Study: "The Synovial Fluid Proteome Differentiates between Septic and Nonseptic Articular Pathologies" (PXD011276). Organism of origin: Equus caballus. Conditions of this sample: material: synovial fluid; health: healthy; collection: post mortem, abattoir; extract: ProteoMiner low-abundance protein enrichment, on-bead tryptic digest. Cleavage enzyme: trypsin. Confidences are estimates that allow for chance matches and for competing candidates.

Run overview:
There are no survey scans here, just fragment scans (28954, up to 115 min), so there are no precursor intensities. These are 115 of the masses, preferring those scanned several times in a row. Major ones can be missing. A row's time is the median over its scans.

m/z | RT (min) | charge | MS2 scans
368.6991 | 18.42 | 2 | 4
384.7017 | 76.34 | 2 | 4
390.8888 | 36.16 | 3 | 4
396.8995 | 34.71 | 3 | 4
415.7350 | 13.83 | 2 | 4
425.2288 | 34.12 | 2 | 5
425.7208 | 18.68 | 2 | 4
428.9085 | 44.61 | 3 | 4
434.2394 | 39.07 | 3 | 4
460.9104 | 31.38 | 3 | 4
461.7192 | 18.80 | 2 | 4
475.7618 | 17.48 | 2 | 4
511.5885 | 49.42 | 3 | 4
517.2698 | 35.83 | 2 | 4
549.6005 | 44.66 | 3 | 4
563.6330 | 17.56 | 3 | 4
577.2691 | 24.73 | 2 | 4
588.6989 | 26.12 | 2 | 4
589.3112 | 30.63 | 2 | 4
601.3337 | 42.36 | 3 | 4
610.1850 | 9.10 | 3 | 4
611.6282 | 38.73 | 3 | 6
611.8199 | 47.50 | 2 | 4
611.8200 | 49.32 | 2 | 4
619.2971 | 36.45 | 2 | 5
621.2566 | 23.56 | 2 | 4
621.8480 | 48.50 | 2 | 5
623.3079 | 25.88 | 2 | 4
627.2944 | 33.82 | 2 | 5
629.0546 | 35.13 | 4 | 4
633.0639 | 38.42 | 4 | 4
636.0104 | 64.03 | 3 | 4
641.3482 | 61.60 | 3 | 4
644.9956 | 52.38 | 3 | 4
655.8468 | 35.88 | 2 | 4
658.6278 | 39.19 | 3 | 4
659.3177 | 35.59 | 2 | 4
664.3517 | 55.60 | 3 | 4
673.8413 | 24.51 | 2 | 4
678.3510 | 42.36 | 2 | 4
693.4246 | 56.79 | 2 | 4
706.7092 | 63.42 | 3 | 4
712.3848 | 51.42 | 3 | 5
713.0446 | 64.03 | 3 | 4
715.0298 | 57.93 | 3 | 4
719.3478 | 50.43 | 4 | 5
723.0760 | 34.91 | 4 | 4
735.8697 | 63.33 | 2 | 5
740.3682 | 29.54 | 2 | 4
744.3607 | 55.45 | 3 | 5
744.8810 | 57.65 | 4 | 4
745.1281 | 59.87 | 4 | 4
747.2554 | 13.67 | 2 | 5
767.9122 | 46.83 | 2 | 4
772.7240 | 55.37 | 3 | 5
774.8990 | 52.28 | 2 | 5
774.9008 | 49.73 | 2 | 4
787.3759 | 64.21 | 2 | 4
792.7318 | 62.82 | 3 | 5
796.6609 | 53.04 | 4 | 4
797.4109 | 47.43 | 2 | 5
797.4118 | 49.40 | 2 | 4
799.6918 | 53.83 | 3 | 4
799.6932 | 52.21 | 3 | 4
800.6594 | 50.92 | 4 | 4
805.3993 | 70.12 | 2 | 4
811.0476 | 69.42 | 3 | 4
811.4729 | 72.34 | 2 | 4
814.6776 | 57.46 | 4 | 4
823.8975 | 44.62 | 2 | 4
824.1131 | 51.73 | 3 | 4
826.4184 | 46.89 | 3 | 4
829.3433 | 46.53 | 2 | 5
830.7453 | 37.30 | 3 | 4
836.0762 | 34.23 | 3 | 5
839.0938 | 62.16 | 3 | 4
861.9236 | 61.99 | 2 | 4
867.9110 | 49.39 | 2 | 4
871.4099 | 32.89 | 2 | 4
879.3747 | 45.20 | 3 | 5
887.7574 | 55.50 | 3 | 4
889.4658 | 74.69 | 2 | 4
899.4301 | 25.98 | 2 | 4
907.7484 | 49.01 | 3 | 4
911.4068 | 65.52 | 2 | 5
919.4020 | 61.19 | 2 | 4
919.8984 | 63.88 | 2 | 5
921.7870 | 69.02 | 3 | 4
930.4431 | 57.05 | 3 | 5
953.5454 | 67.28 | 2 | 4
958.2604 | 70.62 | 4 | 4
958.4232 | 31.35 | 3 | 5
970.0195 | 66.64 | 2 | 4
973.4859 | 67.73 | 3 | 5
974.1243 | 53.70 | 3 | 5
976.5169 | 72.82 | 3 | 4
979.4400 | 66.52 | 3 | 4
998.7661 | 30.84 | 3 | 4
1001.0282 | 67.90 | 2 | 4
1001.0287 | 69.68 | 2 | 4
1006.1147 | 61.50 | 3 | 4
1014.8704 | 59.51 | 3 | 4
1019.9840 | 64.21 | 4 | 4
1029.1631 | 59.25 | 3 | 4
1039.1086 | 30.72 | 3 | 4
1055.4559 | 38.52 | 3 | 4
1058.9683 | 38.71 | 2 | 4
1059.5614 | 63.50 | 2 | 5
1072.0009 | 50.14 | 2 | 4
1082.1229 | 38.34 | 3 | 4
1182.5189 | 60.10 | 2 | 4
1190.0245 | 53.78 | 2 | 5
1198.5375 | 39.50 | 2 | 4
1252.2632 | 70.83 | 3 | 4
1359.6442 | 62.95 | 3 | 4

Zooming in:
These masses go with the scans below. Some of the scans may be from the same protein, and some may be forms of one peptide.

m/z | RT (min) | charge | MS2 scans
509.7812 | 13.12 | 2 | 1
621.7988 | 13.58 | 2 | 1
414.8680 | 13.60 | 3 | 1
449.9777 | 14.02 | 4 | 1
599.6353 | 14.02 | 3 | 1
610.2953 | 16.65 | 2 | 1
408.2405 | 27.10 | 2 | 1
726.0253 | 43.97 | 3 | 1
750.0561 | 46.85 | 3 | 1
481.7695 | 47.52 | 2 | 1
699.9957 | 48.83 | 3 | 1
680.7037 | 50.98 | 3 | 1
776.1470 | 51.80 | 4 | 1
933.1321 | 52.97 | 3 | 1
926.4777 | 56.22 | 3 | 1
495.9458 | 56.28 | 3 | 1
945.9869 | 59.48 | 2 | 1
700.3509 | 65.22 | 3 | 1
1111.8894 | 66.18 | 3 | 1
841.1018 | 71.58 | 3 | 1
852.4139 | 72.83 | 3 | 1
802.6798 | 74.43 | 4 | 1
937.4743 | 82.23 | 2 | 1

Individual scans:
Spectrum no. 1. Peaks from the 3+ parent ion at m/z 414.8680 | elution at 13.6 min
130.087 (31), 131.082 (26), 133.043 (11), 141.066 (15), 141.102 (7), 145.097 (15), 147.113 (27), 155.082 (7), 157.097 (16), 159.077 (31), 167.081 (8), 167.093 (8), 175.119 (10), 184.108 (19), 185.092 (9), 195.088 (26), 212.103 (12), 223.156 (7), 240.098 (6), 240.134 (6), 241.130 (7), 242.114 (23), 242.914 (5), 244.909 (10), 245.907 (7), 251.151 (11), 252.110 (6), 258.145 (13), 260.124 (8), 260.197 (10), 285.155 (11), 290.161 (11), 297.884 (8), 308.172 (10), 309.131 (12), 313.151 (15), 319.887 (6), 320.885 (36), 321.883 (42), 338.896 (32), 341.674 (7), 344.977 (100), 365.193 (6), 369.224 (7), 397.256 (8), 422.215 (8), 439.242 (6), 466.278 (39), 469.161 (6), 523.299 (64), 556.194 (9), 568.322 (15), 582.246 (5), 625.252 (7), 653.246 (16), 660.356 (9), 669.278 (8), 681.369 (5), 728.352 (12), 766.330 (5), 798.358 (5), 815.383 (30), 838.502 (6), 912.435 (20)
Peptide: TGTAPSC(+57.02)GNHIK
Conf.: confident, 99%
Lower-ranked matches: none found
Explained peaks: 130.087 [y1-NH3], 131.082 [a2], 133.043 [imm. C(cam)], 141.066 [b2-H2O], 147.113 [y1], 159.077 [b2], 242.114 [b3-H2O], 260.124 [b3], 260.197 [y2], 309.131 [internal GNH], 313.151 [b4-H2O], 397.256 [y3], 422.215 [internal GNHI], 469.161 [internal C(+57.02)GNH], 568.322 [y5], 653.246 [internal PSC(+57.02)GNH], 728.352 [y6], 798.358 [y7-NH3], 815.383 [y7], 912.435 [y8]
Likely interfering peptide: LGHGPPPR/2 at m/z 415.73, with 175.119 [y1], 308.172 [b3], 365.193 [b4], 369.224 [y3], 466.278 [y4], 523.299 [y5], 660.356 [y6]

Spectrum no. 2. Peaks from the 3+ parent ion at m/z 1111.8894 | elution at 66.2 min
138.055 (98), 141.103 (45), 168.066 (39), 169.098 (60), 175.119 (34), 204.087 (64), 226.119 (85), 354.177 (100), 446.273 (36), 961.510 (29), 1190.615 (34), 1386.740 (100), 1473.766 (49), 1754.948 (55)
Peptide: GESQLSC(+57.02)YEVAPQQPALSPVTQC(+57.02)LLESALR via the M+2 peak
Conf.: tentative, 60%
Lower-ranked matches: none found
Explained peaks: 141.103 [internal AP-CO], 169.098 [internal AP], 175.119 [y1], 226.119 [internal PQ], 354.177 [internal PQQ], 446.273 [y4], 961.510 [y8], 1190.615 [y10], 1386.740 [y12], 1473.766 [y13], 1754.948 [y16]

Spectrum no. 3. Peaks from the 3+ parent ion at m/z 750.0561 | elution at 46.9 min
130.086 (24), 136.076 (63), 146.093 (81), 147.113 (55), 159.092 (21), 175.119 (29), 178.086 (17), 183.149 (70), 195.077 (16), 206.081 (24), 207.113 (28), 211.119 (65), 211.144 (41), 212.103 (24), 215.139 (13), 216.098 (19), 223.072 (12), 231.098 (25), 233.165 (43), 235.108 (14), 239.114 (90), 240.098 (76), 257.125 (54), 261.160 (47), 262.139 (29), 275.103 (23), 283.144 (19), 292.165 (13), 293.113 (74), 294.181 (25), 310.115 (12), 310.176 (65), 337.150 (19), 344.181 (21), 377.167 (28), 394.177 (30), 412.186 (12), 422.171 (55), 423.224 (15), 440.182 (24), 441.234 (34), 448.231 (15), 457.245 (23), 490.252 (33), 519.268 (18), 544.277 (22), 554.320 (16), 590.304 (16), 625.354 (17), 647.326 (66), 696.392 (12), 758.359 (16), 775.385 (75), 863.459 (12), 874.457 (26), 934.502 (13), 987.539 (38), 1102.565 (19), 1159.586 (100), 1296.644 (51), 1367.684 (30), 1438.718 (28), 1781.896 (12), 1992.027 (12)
Peptide: QQPLTELAAHGDLVQGAAWSR
Conf.: confident, 99%
Lower-ranked matches: none found
Explained peaks: 159.092 [imm. W], 175.119 [y1], 239.114 [b2-H2O], 240.098 [b2-NH3], 257.125 [b2], 310.115 [internal HGD], 337.150 [b3-NH3], 344.181 [internal LTE], 441.234 [internal PLTE], 448.231 [y3], 519.268 [y4], 554.320 [internal PLTEL], 590.304 [y5], 625.354 [internal PLTELA], 647.326 [y6], 758.359 [y7-NH3], 775.385 [y7], 863.459 [b8-H2O], 874.457 [y8], 934.502 [b9-H2O], 987.539 [y9], 1102.565 [y10], 1159.586 [y11], 1296.644 [y12], 1367.684 [y13], 1438.718 [y14], 1781.896 [y17], 1992.027 [y19]

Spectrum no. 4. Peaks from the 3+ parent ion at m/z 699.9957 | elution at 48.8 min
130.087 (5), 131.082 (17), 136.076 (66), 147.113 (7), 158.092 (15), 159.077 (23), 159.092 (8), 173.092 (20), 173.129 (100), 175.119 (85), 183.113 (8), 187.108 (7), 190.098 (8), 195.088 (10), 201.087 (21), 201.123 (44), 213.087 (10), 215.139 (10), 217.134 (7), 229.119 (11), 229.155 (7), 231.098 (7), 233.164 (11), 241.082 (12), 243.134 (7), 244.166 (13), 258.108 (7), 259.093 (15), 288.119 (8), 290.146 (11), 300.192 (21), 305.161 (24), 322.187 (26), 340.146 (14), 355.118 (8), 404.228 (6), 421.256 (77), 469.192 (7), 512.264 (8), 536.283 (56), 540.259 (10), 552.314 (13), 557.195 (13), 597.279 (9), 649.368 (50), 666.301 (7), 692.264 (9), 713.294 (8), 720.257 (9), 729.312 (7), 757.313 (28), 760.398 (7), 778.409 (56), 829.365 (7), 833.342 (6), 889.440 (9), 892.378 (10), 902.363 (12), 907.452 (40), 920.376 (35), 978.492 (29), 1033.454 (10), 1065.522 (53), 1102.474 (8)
Peptide: TVMAHGC(+57.02)YLSAEELDVFR
Conf.: confident, 99%
Lower-ranked matches: none found
Explained peaks: 131.082 [internal SA-CO], 136.076 [imm. Y], 158.092 [y1-NH3], 159.077 [internal SA], 173.092 [internal AE-CO], 173.129 [a2], 175.119 [y1], 183.113 [b2-H2O], 195.088 [internal HG], 201.087 [internal AE], 201.123 [b2], 215.139 [internal EL-CO], 229.119 [internal LD], 231.098 [internal EE-CO], 241.082 [internal EE-H2O], 243.134 [internal EL], 259.093 [internal EE], 288.119 [internal SAE], 305.161 [y2-NH3], 322.187 [y2], 340.146 [internal MAH], 355.118 [internal HGC(+57.02)], 404.228 [y3-NH3], 421.256 [y3], 512.264 [a5], 536.283 [y4], 540.259 [b5], 597.279 [b6], 649.368 [y5], 729.312 [a7], 757.313 [b7], 760.398 [y6-H2O], 778.409 [y6], 889.440 [y7-H2O], 892.378 [a8], 902.363 [b8-H2O], 907.452 [y7], 920.376 [b8], 978.492 [y8], 1033.454 [b9], 1065.522 [y9], 1102.474 [b10-H2O]

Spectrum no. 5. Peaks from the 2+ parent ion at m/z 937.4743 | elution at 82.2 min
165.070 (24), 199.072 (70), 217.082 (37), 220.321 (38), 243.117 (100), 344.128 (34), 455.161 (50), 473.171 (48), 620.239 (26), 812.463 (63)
Peptide: C(+39.99)LSEFLDTLPVGNQGLK
Conf.: tentative, 40%
Lower-ranked matches: none found
Explained peaks: 199.072 [internal SE-H2O], 217.082 [internal SE], 344.128 [b3], 455.161 [b4-H2O], 473.171 [b4], 620.239 [b5], 812.463 [y8]

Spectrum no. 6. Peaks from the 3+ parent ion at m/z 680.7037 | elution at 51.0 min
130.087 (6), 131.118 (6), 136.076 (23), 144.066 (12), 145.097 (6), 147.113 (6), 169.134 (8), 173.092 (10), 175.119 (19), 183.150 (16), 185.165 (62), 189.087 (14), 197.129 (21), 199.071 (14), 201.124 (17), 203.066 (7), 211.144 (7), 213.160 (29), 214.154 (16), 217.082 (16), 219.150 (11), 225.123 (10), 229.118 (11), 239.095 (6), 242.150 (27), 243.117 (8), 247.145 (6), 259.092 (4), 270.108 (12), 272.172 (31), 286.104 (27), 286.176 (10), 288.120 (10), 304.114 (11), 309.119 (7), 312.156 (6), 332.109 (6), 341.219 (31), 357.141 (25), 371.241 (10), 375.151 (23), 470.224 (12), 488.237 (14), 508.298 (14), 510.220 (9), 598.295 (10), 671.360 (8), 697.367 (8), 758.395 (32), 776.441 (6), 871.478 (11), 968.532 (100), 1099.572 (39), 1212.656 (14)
Peptide: VLQLSDTAIMPISYHVPR
Conf.: confident, 99%
Lower-ranked matches: none found
Explained peaks: 136.076 [imm. Y], 145.097 [internal TA-CO], 169.134 [internal VP-CO], 173.092 [internal TA], 175.119 [y1], 183.150 [internal PI-CO], 185.165 [a2], 189.087 [internal DT-CO], 197.129 [internal VP], 199.071 [internal DT-H2O], 201.124 [internal LS], 203.066 [internal SD], 211.144 [internal PI], 213.160 [b2], 214.154 [internal LQ-CO], 217.082 [internal DT], 242.150 [internal LQ], 270.108 [internal DTA-H2O], 272.172 [y2], 286.104 [internal SDT-H2O], 286.176 [internal TAI], 288.120 [internal DTA], 304.114 [internal SDT], 341.219 [b3], 371.241 [y3], 375.151 [internal SDTA], 508.298 [y4], 598.295 [internal PISYH], 671.360 [y5], 697.367 [internal PISYHV], 758.395 [y6], 871.478 [y7], 968.532 [y8], 1099.572 [y9], 1212.656 [y10]

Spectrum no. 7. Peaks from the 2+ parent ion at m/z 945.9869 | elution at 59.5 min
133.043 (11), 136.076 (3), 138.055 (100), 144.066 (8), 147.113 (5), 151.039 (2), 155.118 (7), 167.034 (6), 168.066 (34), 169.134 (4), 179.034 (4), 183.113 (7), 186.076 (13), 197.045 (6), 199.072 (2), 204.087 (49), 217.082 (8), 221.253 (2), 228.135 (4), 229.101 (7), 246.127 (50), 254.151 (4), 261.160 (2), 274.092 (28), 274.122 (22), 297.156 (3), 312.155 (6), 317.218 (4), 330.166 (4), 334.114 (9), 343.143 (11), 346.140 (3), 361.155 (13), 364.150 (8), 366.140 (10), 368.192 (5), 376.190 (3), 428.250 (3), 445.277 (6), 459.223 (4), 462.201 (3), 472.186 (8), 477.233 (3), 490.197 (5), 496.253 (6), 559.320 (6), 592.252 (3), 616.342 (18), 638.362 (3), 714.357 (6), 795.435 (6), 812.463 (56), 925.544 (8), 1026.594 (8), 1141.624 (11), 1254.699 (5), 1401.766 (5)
Peptide: C(+57.02)LSEFLDTLPVGNQGLK
Conf.: confident, 99%
Lower-ranked matches: none found
Explained peaks: 133.043 [a1], 147.113 [y1], 199.072 [internal SE-H2O], 217.082 [internal SE], 246.127 [a2], 254.151 [internal PVG], 261.160 [internal FL], 274.122 [b2], 312.155 [internal LSE-H2O], 317.218 [y3], 330.166 [internal LSE], 343.143 [b3-H2O], 346.140 [internal SEF-H2O], 361.155 [b3], 364.150 [internal SEF], 368.192 [internal PVGN], 428.250 [y4-NH3], 445.277 [y4], 462.201 [a4], 472.186 [b4-H2O], 477.233 [internal LSEF], 490.197 [b4], 496.253 [internal PVGNQ], 559.320 [y5], 616.342 [y6], 795.435 [y8-NH3], 812.463 [y8], 925.544 [y9], 1026.594 [y10], 1141.624 [y11], 1254.699 [y12], 1401.766 [y13]

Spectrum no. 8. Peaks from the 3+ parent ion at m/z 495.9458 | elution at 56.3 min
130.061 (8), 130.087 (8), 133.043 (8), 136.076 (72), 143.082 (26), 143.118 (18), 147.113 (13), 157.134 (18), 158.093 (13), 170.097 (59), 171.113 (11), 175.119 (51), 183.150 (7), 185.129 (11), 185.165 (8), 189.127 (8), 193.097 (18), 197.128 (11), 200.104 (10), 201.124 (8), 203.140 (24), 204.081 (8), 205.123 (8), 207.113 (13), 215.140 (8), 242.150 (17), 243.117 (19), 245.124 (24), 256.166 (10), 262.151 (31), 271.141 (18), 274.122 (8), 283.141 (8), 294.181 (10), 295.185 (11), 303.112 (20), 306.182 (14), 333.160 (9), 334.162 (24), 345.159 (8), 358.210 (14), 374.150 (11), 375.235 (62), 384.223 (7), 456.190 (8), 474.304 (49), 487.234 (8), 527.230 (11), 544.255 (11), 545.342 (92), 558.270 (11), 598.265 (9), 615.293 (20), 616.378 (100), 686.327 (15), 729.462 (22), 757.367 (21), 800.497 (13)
Peptide: AAQLC(+57.02)AAALAAVLSR
Conf.: confident, 99%
Lower-ranked matches: none found
Explained peaks: 133.043 [imm. C(cam)], 143.082 [b2], 143.118 [internal AV-CO], 157.134 [internal AL-CO], 158.093 [y1-NH3], 171.113 [internal AV], 175.119 [y1], 185.129 [internal AL], 200.104 [internal AQ], 201.124 [internal LS], 242.150 [internal QL], 245.124 [y2-NH3], 256.166 [internal AAL], 262.151 [y2], 271.141 [b3], 274.122 [internal LC(+57.02)], 303.112 [internal C(+57.02)AA], 345.159 [internal LC(+57.02)A], 358.210 [y3-NH3], 374.150 [internal C(+57.02)AAA], 375.235 [y3], 384.223 [b4], 474.304 [y4], 527.230 [b5-NH3], 544.255 [b5], 545.342 [y5], 598.265 [b6-NH3], 615.293 [b6], 616.378 [y6], 686.327 [b7], 729.462 [y7], 757.367 [b8], 800.497 [y8]

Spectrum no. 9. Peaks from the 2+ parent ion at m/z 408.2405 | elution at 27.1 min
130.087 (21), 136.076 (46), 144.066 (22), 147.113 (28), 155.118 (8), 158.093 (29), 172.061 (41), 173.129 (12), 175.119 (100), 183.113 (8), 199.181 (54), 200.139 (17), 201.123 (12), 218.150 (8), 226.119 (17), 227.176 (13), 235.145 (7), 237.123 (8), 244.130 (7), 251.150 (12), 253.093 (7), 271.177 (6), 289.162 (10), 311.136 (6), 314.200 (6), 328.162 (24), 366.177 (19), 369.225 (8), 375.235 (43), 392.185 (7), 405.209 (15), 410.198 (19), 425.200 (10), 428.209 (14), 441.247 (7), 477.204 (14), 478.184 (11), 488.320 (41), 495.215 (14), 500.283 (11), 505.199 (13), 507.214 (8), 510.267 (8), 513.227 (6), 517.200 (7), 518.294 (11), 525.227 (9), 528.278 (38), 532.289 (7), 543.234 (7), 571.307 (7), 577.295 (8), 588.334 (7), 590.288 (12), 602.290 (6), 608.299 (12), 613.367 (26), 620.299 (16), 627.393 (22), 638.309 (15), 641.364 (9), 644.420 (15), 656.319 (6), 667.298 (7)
Peptide: NNVLSIR
Conf.: fairly confident, 85%
Lower-ranked matches: none found
Explained peaks: 158.093 [y1-NH3], 175.119 [y1], 271.177 [y2-NH3], 311.136 [b3-NH3], 328.162 [b3], 375.235 [y3], 441.247 [b4], 488.320 [y4], 500.283 [a5], 510.267 [b5-H2O], 528.278 [b5], 613.367 [a6], 641.364 [b6]

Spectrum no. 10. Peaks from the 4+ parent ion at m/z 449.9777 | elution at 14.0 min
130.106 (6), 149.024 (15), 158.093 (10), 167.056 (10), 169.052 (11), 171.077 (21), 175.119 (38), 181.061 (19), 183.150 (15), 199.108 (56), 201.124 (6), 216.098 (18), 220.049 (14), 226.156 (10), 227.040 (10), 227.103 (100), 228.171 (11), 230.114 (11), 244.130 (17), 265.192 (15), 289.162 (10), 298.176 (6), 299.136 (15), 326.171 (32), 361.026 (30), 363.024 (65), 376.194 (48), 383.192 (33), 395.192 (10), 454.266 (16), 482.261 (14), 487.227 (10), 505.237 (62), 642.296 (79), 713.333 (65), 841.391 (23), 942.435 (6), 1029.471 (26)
Peptide: VKPEVSQSTQAHESNR
Conf.: confident, 99%
Lower-ranked matches: none found
Explained peaks: 158.093 [y1-NH3], 175.119 [y1], 199.108 [internal PE-CO], 216.098 [internal SQ], 226.156 [internal KP], 227.103 [internal PE], 228.171 [b2], 230.114 [internal TQ], 289.162 [y2], 326.171 [internal PEV], 376.194 [y3], 454.266 [b4], 487.227 [y4-H2O], 505.237 [y4], 642.296 [y5], 713.333 [y6], 841.391 [y7], 942.435 [y8], 1029.471 [y9]

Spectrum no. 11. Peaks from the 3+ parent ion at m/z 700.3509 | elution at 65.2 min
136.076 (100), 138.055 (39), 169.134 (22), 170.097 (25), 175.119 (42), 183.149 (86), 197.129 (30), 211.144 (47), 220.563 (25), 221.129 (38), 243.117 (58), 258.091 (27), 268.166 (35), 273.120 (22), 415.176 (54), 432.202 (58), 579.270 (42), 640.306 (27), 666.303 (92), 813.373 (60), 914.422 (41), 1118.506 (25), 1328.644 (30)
Peptide: QGLSGQSLPLGFTFSFPC(+57.02)R
Conf.: fairly confident, 90%
Lower-ranked matches: none found
Explained peaks: 175.119 [y1], 183.149 [internal LP-CO], 211.144 [internal LP], 258.091 [internal PC(+57.02)], 268.166 [internal PLG], 273.120 [internal SGQ], 415.176 [y3-NH3], 432.202 [y3], 579.270 [y4], 640.306 [b7-H2O], 666.303 [y5], 813.373 [y6], 914.422 [y7], 1118.506 [y9], 1328.644 [y11]

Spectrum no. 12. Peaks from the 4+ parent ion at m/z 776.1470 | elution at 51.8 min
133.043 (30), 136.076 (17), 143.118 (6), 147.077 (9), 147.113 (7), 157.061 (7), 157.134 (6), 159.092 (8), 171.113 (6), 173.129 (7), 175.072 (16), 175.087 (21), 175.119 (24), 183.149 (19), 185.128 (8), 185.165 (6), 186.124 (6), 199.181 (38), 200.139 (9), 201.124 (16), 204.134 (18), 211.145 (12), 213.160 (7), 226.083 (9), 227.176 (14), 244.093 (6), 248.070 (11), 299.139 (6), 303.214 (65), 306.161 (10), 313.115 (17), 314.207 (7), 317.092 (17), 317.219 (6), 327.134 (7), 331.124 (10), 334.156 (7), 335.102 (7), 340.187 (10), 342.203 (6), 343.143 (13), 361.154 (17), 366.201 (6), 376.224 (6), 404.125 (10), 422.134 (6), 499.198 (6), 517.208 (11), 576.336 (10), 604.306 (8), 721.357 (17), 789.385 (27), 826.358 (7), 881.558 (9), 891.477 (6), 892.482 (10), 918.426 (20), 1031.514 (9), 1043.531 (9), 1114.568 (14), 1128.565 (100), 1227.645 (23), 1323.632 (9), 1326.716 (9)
Peptide: SSC(+57.02)SLIAFNSDRPGVLGIVPLEGQGEDKR
Conf.: fairly confident, 90%
Lower-ranked matches: none found
Explained peaks: 133.043 [imm. C(cam)], 143.118 [internal LG-CO], 147.077 [a2], 157.061 [b2-H2O], 157.134 [internal IA-CO], 171.113 [internal LG], 173.129 [internal SL-CO], 175.072 [b2], 175.119 [y1], 183.149 [internal PL-CO], 185.128 [internal IA], 185.165 [internal VL-CO], 199.181 [internal LI-CO], 201.124 [internal SL], 211.145 [internal PL], 213.160 [internal VL], 227.176 [internal LI], 248.070 [internal SC(+57.02)], 303.214 [y2], 314.207 [internal SLI], 317.092 [b3-H2O], 335.102 [b3], 340.187 [internal PLE], 343.143 [internal C(+57.02)SL-H2O], 361.154 [internal C(+57.02)SL], 404.125 [b4-H2O], 422.134 [b4], 517.208 [b5-H2O], 604.306 [y5], 789.385 [y7], 918.426 [y8], 1031.514 [y9], 1128.565 [y10]

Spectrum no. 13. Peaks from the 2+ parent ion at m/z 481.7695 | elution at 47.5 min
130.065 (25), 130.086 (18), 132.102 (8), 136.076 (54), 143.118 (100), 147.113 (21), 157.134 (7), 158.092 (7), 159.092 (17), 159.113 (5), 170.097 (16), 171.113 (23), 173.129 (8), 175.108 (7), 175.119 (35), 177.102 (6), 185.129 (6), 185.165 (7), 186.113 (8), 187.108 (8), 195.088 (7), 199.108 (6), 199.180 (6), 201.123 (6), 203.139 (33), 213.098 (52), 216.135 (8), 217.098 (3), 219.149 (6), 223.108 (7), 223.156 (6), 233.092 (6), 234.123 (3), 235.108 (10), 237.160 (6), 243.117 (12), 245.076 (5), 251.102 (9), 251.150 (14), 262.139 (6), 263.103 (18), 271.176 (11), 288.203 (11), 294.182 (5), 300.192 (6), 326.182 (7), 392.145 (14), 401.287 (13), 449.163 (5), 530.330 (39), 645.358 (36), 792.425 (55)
Peptide: AVFDEILR
Conf.: confident, 99%
Lower-ranked matches: none found
Explained peaks: 143.118 [a2], 158.092 [y1-NH3], 171.113 [b2], 175.119 [y1], 235.108 [internal FD-CO], 245.076 [internal DE], 263.103 [internal FD], 271.176 [y2-NH3], 288.203 [y2], 392.145 [internal FDE], 401.287 [y3], 530.330 [y4], 645.358 [y5], 792.425 [y6]

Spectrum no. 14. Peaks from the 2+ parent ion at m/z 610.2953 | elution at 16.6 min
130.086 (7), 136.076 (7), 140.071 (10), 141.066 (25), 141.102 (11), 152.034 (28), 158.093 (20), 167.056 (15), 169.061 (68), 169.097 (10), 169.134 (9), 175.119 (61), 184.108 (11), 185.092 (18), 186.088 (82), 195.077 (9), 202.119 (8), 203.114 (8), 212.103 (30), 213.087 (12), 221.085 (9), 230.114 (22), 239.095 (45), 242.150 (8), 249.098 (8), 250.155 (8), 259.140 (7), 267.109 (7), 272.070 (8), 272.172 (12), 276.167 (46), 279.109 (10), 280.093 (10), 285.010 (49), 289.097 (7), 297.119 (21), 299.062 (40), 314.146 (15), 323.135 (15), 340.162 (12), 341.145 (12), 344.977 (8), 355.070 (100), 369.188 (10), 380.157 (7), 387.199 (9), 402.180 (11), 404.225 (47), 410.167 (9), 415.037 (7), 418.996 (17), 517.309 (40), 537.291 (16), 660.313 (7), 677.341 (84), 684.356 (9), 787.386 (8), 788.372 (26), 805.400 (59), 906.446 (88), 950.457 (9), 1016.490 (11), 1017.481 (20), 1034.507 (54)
Peptide: GQQTQC(+57.02)LQTR
Conf.: confident, 99%
Lower-ranked matches: none found
Explained peaks: 158.093 [a2], 169.061 [b2-NH3], 175.119 [y1], 186.088 [b2], 202.119 [internal QT-CO], 212.103 [internal QT-H2O], 230.114 [internal QT], 242.150 [internal LQ], 259.140 [y2-NH3], 276.167 [y2], 289.097 [internal QC(+57.02)], 297.119 [b3-NH3], 314.146 [b3], 387.199 [y3-NH3], 402.180 [internal QC(+57.02)L], 404.225 [y3], 517.309 [y4], 660.313 [y5-NH3], 677.341 [y5], 787.386 [y6-H2O], 788.372 [y6-NH3], 805.400 [y6], 906.446 [y7], 1016.490 [y8-H2O], 1017.481 [y8-NH3], 1034.507 [y8]

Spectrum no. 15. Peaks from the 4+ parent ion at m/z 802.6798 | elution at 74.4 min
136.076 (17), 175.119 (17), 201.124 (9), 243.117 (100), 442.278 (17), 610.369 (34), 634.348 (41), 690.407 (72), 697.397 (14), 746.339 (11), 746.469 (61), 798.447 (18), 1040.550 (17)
Peptide: VTGAQLQQIQASLLGSMEQALGGQTSPAPAVR
Conf.: tentative, 60%
Lower-ranked matches: none found
Explained peaks: 175.119 [y1], 201.124 [b2], 442.278 [y4], 610.369 [y6], 697.397 [y7], 798.447 [y8], 1040.550 [y11]

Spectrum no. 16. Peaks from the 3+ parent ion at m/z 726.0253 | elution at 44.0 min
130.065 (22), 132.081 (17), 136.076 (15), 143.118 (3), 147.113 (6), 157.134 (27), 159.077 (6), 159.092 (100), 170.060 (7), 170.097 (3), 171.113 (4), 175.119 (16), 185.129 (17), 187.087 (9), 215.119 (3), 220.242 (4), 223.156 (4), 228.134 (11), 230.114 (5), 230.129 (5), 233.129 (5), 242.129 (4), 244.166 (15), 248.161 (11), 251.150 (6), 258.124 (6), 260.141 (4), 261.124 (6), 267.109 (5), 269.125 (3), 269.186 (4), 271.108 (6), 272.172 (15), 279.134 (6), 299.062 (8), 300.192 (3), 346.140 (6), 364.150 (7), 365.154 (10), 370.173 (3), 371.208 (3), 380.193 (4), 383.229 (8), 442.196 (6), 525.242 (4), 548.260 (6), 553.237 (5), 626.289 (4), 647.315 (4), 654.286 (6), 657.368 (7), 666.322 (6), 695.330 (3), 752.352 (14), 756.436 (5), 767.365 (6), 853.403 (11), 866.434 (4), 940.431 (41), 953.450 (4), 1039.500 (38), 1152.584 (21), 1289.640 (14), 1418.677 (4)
Peptide: LAWTGTQEHLVSTGFNQMR
Conf.: confident, 99%
Lower-ranked matches: none found
Explained peaks: 157.134 [a2], 159.077 [internal TG], 159.092 [imm. W], 175.119 [y1], 185.129 [b2], 223.156 [internal HL-CO], 230.114 [internal TQ], 230.129 [internal AW-CO], 251.150 [internal HL], 258.124 [internal AW], 267.109 [internal EH], 300.192 [internal LVS], 371.208 [b3], 380.193 [internal EHL], 548.260 [y4], 695.330 [y5], 752.352 [y6], 853.403 [y7], 940.431 [y8], 1039.500 [y9], 1152.584 [y10], 1289.640 [y11], 1418.677 [y12]

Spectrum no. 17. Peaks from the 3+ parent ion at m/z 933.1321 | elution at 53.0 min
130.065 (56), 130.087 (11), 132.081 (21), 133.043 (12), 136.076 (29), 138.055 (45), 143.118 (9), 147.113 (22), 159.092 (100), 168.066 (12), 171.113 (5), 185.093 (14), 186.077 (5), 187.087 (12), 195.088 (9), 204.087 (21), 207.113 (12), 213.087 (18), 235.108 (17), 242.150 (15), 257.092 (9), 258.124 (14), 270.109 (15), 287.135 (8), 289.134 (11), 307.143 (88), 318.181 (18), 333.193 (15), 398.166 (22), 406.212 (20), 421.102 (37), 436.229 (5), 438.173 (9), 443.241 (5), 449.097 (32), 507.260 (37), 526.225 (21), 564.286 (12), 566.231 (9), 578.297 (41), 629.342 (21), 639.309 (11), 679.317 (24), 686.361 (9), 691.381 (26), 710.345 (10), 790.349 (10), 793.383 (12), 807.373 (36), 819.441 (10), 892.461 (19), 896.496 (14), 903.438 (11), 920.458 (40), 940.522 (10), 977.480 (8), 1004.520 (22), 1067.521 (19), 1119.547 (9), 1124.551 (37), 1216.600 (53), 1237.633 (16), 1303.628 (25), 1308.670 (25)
Peptide: LQGHQDQIFGLAWSPDGQQLATVC(+57.02)K
Conf.: confident, 99%
Lower-ranked matches: none found
Explained peaks: 130.087 [y1-NH3], 133.043 [imm. C(cam)], 143.118 [internal GL-CO], 147.113 [y1], 159.092 [imm. W], 171.113 [internal GL], 185.093 [internal SP], 195.088 [internal GH], 213.087 [internal PD], 242.150 [b2], 258.124 [internal AW], 270.109 [internal PDG], 289.134 [y2-H2O], 307.143 [y2], 318.181 [internal IFG], 398.166 [internal PDGQ], 406.212 [y3], 436.229 [b4], 438.173 [internal GHQD], 507.260 [y4], 526.225 [internal PDGQQ], 564.286 [b5], 578.297 [y5], 639.309 [internal PDGQQL], 679.317 [b6], 691.381 [y6], 790.349 [b7-NH3], 807.373 [b7], 819.441 [y7], 892.461 [a8], 903.438 [b8-NH3], 920.458 [b8], 1004.520 [y9], 1067.521 [b9], 1119.547 [y10], 1124.551 [b10], 1216.600 [y11], 1237.633 [b11], 1303.628 [y12], 1308.670 [b12]

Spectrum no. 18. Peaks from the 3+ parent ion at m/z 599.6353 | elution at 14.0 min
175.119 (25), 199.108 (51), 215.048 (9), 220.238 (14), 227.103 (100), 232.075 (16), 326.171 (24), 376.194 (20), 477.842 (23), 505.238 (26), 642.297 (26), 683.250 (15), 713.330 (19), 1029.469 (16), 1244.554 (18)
Same neutral mass as scan 10, at another charge and at about the same time. The peaks in common include scan 10's y1, y3, y4, y5, y6 and y9.
Peptide: VKPEVSQSTQAHESNR
Conf.: fairly confident, 90%
Lower-ranked matches: none found
Explained peaks: 175.119 [y1], 326.171 [internal PEV], 376.194 [y3], 505.238 [y4], 642.297 [y5], 713.330 [y6], 1029.469 [y9], 1244.554 [y11]

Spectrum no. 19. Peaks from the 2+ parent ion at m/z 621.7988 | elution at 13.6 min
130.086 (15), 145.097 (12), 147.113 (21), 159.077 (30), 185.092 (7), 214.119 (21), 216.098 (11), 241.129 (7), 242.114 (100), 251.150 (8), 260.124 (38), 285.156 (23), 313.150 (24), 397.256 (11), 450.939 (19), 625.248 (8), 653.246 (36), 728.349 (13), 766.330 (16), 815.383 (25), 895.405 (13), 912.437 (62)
The same neutral mass as scan 1, in a different charge state and at about the same time. Shared peaks include that scan's b2, b3, y1, y3, y6, y7 and y8.
Peptide: TGTAPSC(+57.02)GNHIK
Conf.: confident, 99%
Lower-ranked matches: none found
Explained peaks: 130.086 [y1-NH3], 147.113 [y1], 159.077 [b2], 185.092 [internal PS], 242.114 [b3-H2O], 251.150 [internal HI], 260.124 [b3], 313.150 [b4-H2O], 397.256 [y3], 653.246 [internal PSC(+57.02)GNH], 728.349 [y6], 815.383 [y7], 895.405 [y8-NH3], 912.437 [y8]

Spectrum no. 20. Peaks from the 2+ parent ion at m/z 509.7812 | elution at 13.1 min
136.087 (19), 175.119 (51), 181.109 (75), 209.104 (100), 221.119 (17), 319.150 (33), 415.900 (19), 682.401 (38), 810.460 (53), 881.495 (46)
Peptide: HAQGTVLHR
Conf.: confident, 99%
Lower-ranked matches: none found
Explained peaks: 175.119 [y1], 181.109 [a2], 209.104 [b2], 319.150 [b3-H2O], 682.401 [y6], 810.460 [y7], 881.495 [y8]

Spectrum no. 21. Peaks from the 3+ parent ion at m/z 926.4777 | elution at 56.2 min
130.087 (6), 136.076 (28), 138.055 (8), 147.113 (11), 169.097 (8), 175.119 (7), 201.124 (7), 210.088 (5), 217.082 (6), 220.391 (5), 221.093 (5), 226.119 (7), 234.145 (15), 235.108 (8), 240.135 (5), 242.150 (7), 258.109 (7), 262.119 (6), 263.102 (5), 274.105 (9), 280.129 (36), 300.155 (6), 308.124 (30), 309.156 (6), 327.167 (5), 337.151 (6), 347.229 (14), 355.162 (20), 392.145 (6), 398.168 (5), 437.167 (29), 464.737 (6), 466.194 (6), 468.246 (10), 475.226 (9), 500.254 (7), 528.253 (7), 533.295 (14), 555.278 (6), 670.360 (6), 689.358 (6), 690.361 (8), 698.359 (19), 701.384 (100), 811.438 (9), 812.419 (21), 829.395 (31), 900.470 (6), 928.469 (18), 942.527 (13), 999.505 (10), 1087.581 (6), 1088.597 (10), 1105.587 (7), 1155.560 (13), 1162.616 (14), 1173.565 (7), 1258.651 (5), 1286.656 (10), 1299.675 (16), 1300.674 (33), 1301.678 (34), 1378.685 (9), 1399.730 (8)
Peptide: NRQEGLMVASSLLSEGYLQPAGELSK
Conf.: confident, 99%
Lower-ranked matches: none found
Explained peaks: 130.087 [y1-NH3], 136.076 [imm. Y], 147.113 [y1], 169.097 [internal PA], 201.124 [internal SL], 217.082 [internal SE], 221.093 [internal GY], 226.119 [internal QP], 234.145 [y2], 242.150 [internal LQ], 258.109 [internal QE], 274.105 [internal SEG], 300.155 [internal EGL], 347.229 [y3], 355.162 [internal PAGE], 437.167 [internal SEGY], 464.737 [b8++], 468.246 [internal PAGEL], 500.254 [b9++], 528.253 [b4], 533.295 [y5], 555.278 [internal PAGELS], 670.360 [a6], 698.359 [b6], 701.384 [y7], 811.438 [y8-H2O], 812.419 [y8-NH3], 829.395 [b7], 900.470 [a8], 928.469 [b8], 942.527 [y9], 999.505 [b9], 1087.581 [y10-H2O], 1105.587 [y10], 1155.560 [b11-H2O], 1162.616 [y11], 1173.565 [b11], 1258.651 [a12], 1286.656 [b12], 1378.685 [y13], 1399.730 [b13]

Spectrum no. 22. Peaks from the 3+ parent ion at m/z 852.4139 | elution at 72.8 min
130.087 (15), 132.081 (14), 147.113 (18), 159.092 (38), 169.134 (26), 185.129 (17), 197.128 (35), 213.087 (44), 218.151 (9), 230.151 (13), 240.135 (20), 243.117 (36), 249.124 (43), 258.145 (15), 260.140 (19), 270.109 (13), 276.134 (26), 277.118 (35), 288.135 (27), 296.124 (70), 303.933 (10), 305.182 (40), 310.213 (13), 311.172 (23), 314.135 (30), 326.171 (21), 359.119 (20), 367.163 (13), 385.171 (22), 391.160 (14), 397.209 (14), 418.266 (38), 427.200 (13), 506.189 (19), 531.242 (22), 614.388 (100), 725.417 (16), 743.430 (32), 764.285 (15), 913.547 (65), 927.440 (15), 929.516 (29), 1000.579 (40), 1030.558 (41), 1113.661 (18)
Peptide: EFFQDDVFPDTAITWEPVLSAK
Conf.: fairly confident, 90%
Lower-ranked matches: none found
Explained peaks: 130.087 [y1-NH3], 147.113 [y1], 159.092 [imm. W], 218.151 [y2], 249.124 [a2], 277.118 [b2], 296.124 [internal PDT-H2O], 305.182 [y3], 310.213 [internal PVL], 314.135 [internal PDT], 326.171 [internal EPV], 359.119 [internal QDD], 385.171 [internal PDTA], 391.160 [internal FQD], 418.266 [y4], 506.189 [internal FQDD], 614.388 [y6], 725.417 [y7-H2O], 743.430 [y7], 764.285 [b6-H2O], 929.516 [y8], 1030.558 [y9]

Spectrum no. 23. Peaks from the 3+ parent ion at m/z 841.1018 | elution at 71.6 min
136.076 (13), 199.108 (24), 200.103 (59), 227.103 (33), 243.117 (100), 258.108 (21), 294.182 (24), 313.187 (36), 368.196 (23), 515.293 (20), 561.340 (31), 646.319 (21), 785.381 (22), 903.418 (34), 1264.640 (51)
Peptide: QEIFQEQLAAVPEFC(+57.02)GLGPLFK
Conf.: fairly confident, 90%
Lower-ranked matches: none found
Explained peaks: 258.108 [b2], 294.182 [y2], 313.187 [internal QLA], 561.340 [y5], 646.319 [b5], 903.418 [b7], 1264.640 [y11]

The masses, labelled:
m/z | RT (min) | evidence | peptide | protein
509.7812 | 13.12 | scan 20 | HAQGTVLHR | CORO7
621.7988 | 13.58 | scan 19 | TGTAPSC(+57.02)GNHIK | CORO7
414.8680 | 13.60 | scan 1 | TGTAPSC(+57.02)GNHIK | CORO7
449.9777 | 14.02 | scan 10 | VKPEVSQSTQAHESNR | CORO7
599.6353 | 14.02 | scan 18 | VKPEVSQSTQAHESNR | CORO7
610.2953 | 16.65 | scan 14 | GQQTQC(+57.02)LQTR | HK3
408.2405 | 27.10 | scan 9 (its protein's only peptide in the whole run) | NNVLSIR | OLFM4 (rests on one peptide)
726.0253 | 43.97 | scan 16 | LAWTGTQEHLVSTGFNQMR | CORO7
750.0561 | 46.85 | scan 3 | QQPLTELAAHGDLVQGAAWSR | CORO7
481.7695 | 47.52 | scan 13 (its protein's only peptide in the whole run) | AVFDEILR | HS1BP3 (rests on one peptide)
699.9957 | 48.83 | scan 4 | TVMAHGC(+57.02)YLSAEELDVFR | GDA
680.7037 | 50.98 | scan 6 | VLQLSDTAIMPISYHVPR | CORO7
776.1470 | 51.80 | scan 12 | SSC(+57.02)SLIAFNSDRPGVLGIVPLEGQGEDKR | CORO7
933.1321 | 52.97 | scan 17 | LQGHQDQIFGLAWSPDGQQLATVC(+57.02)K | CORO7
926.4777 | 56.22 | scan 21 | NRQEGLMVASSLLSEGYLQPAGELSK | PLEK
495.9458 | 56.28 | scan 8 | AAQLC(+57.02)AAALAAVLSR | HK3
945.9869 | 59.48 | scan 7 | C(+57.02)LSEFLDTLPVGNQGLK | HK3
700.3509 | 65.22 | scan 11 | QGLSGQSLPLGFTFSFPC(+57.02)R | HK3
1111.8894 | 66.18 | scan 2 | GESQLSC(+57.02)YEVAPQQPALSPVTQC(+57.02)LLESALR via the M+2 peak (uncertain) | CORO7, if the peptide is right
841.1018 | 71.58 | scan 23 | QEIFQEQLAAVPEFC(+57.02)GLGPLFK | COPG1
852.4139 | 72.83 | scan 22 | EFFQDDVFPDTAITWEPVLSAK | CORO7
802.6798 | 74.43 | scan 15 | VTGAQLQQIQASLLGSMEQALGGQTSPAPAVR (uncertain) | HK3, if the peptide is right
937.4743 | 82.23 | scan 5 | C(+39.99)LSEFLDTLPVGNQGLK (only a guess) | HK3, if the peptide is right

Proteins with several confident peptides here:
- Scans 1, 3, 6, 10, 12, 16, 17, 18, 19, 20 and 22: 9 peptides of Coronin (CORO7, F7ALQ9). These scans cover residues 28-68, 158-178, 199-214, 218-236, 330-347, 473-481, 631-655 and 904-925 of its 1008 residues. Scan 2 may belong here too.
- Scans 7, 8, 11 and 14: 4 peptides of Hexokinase-3 (HK3, F6Z3G9). These scans cover residues 146-162, 395-409, 596-614 and 777-786 of its 924 residues. Scans 5 and 15 may belong here too.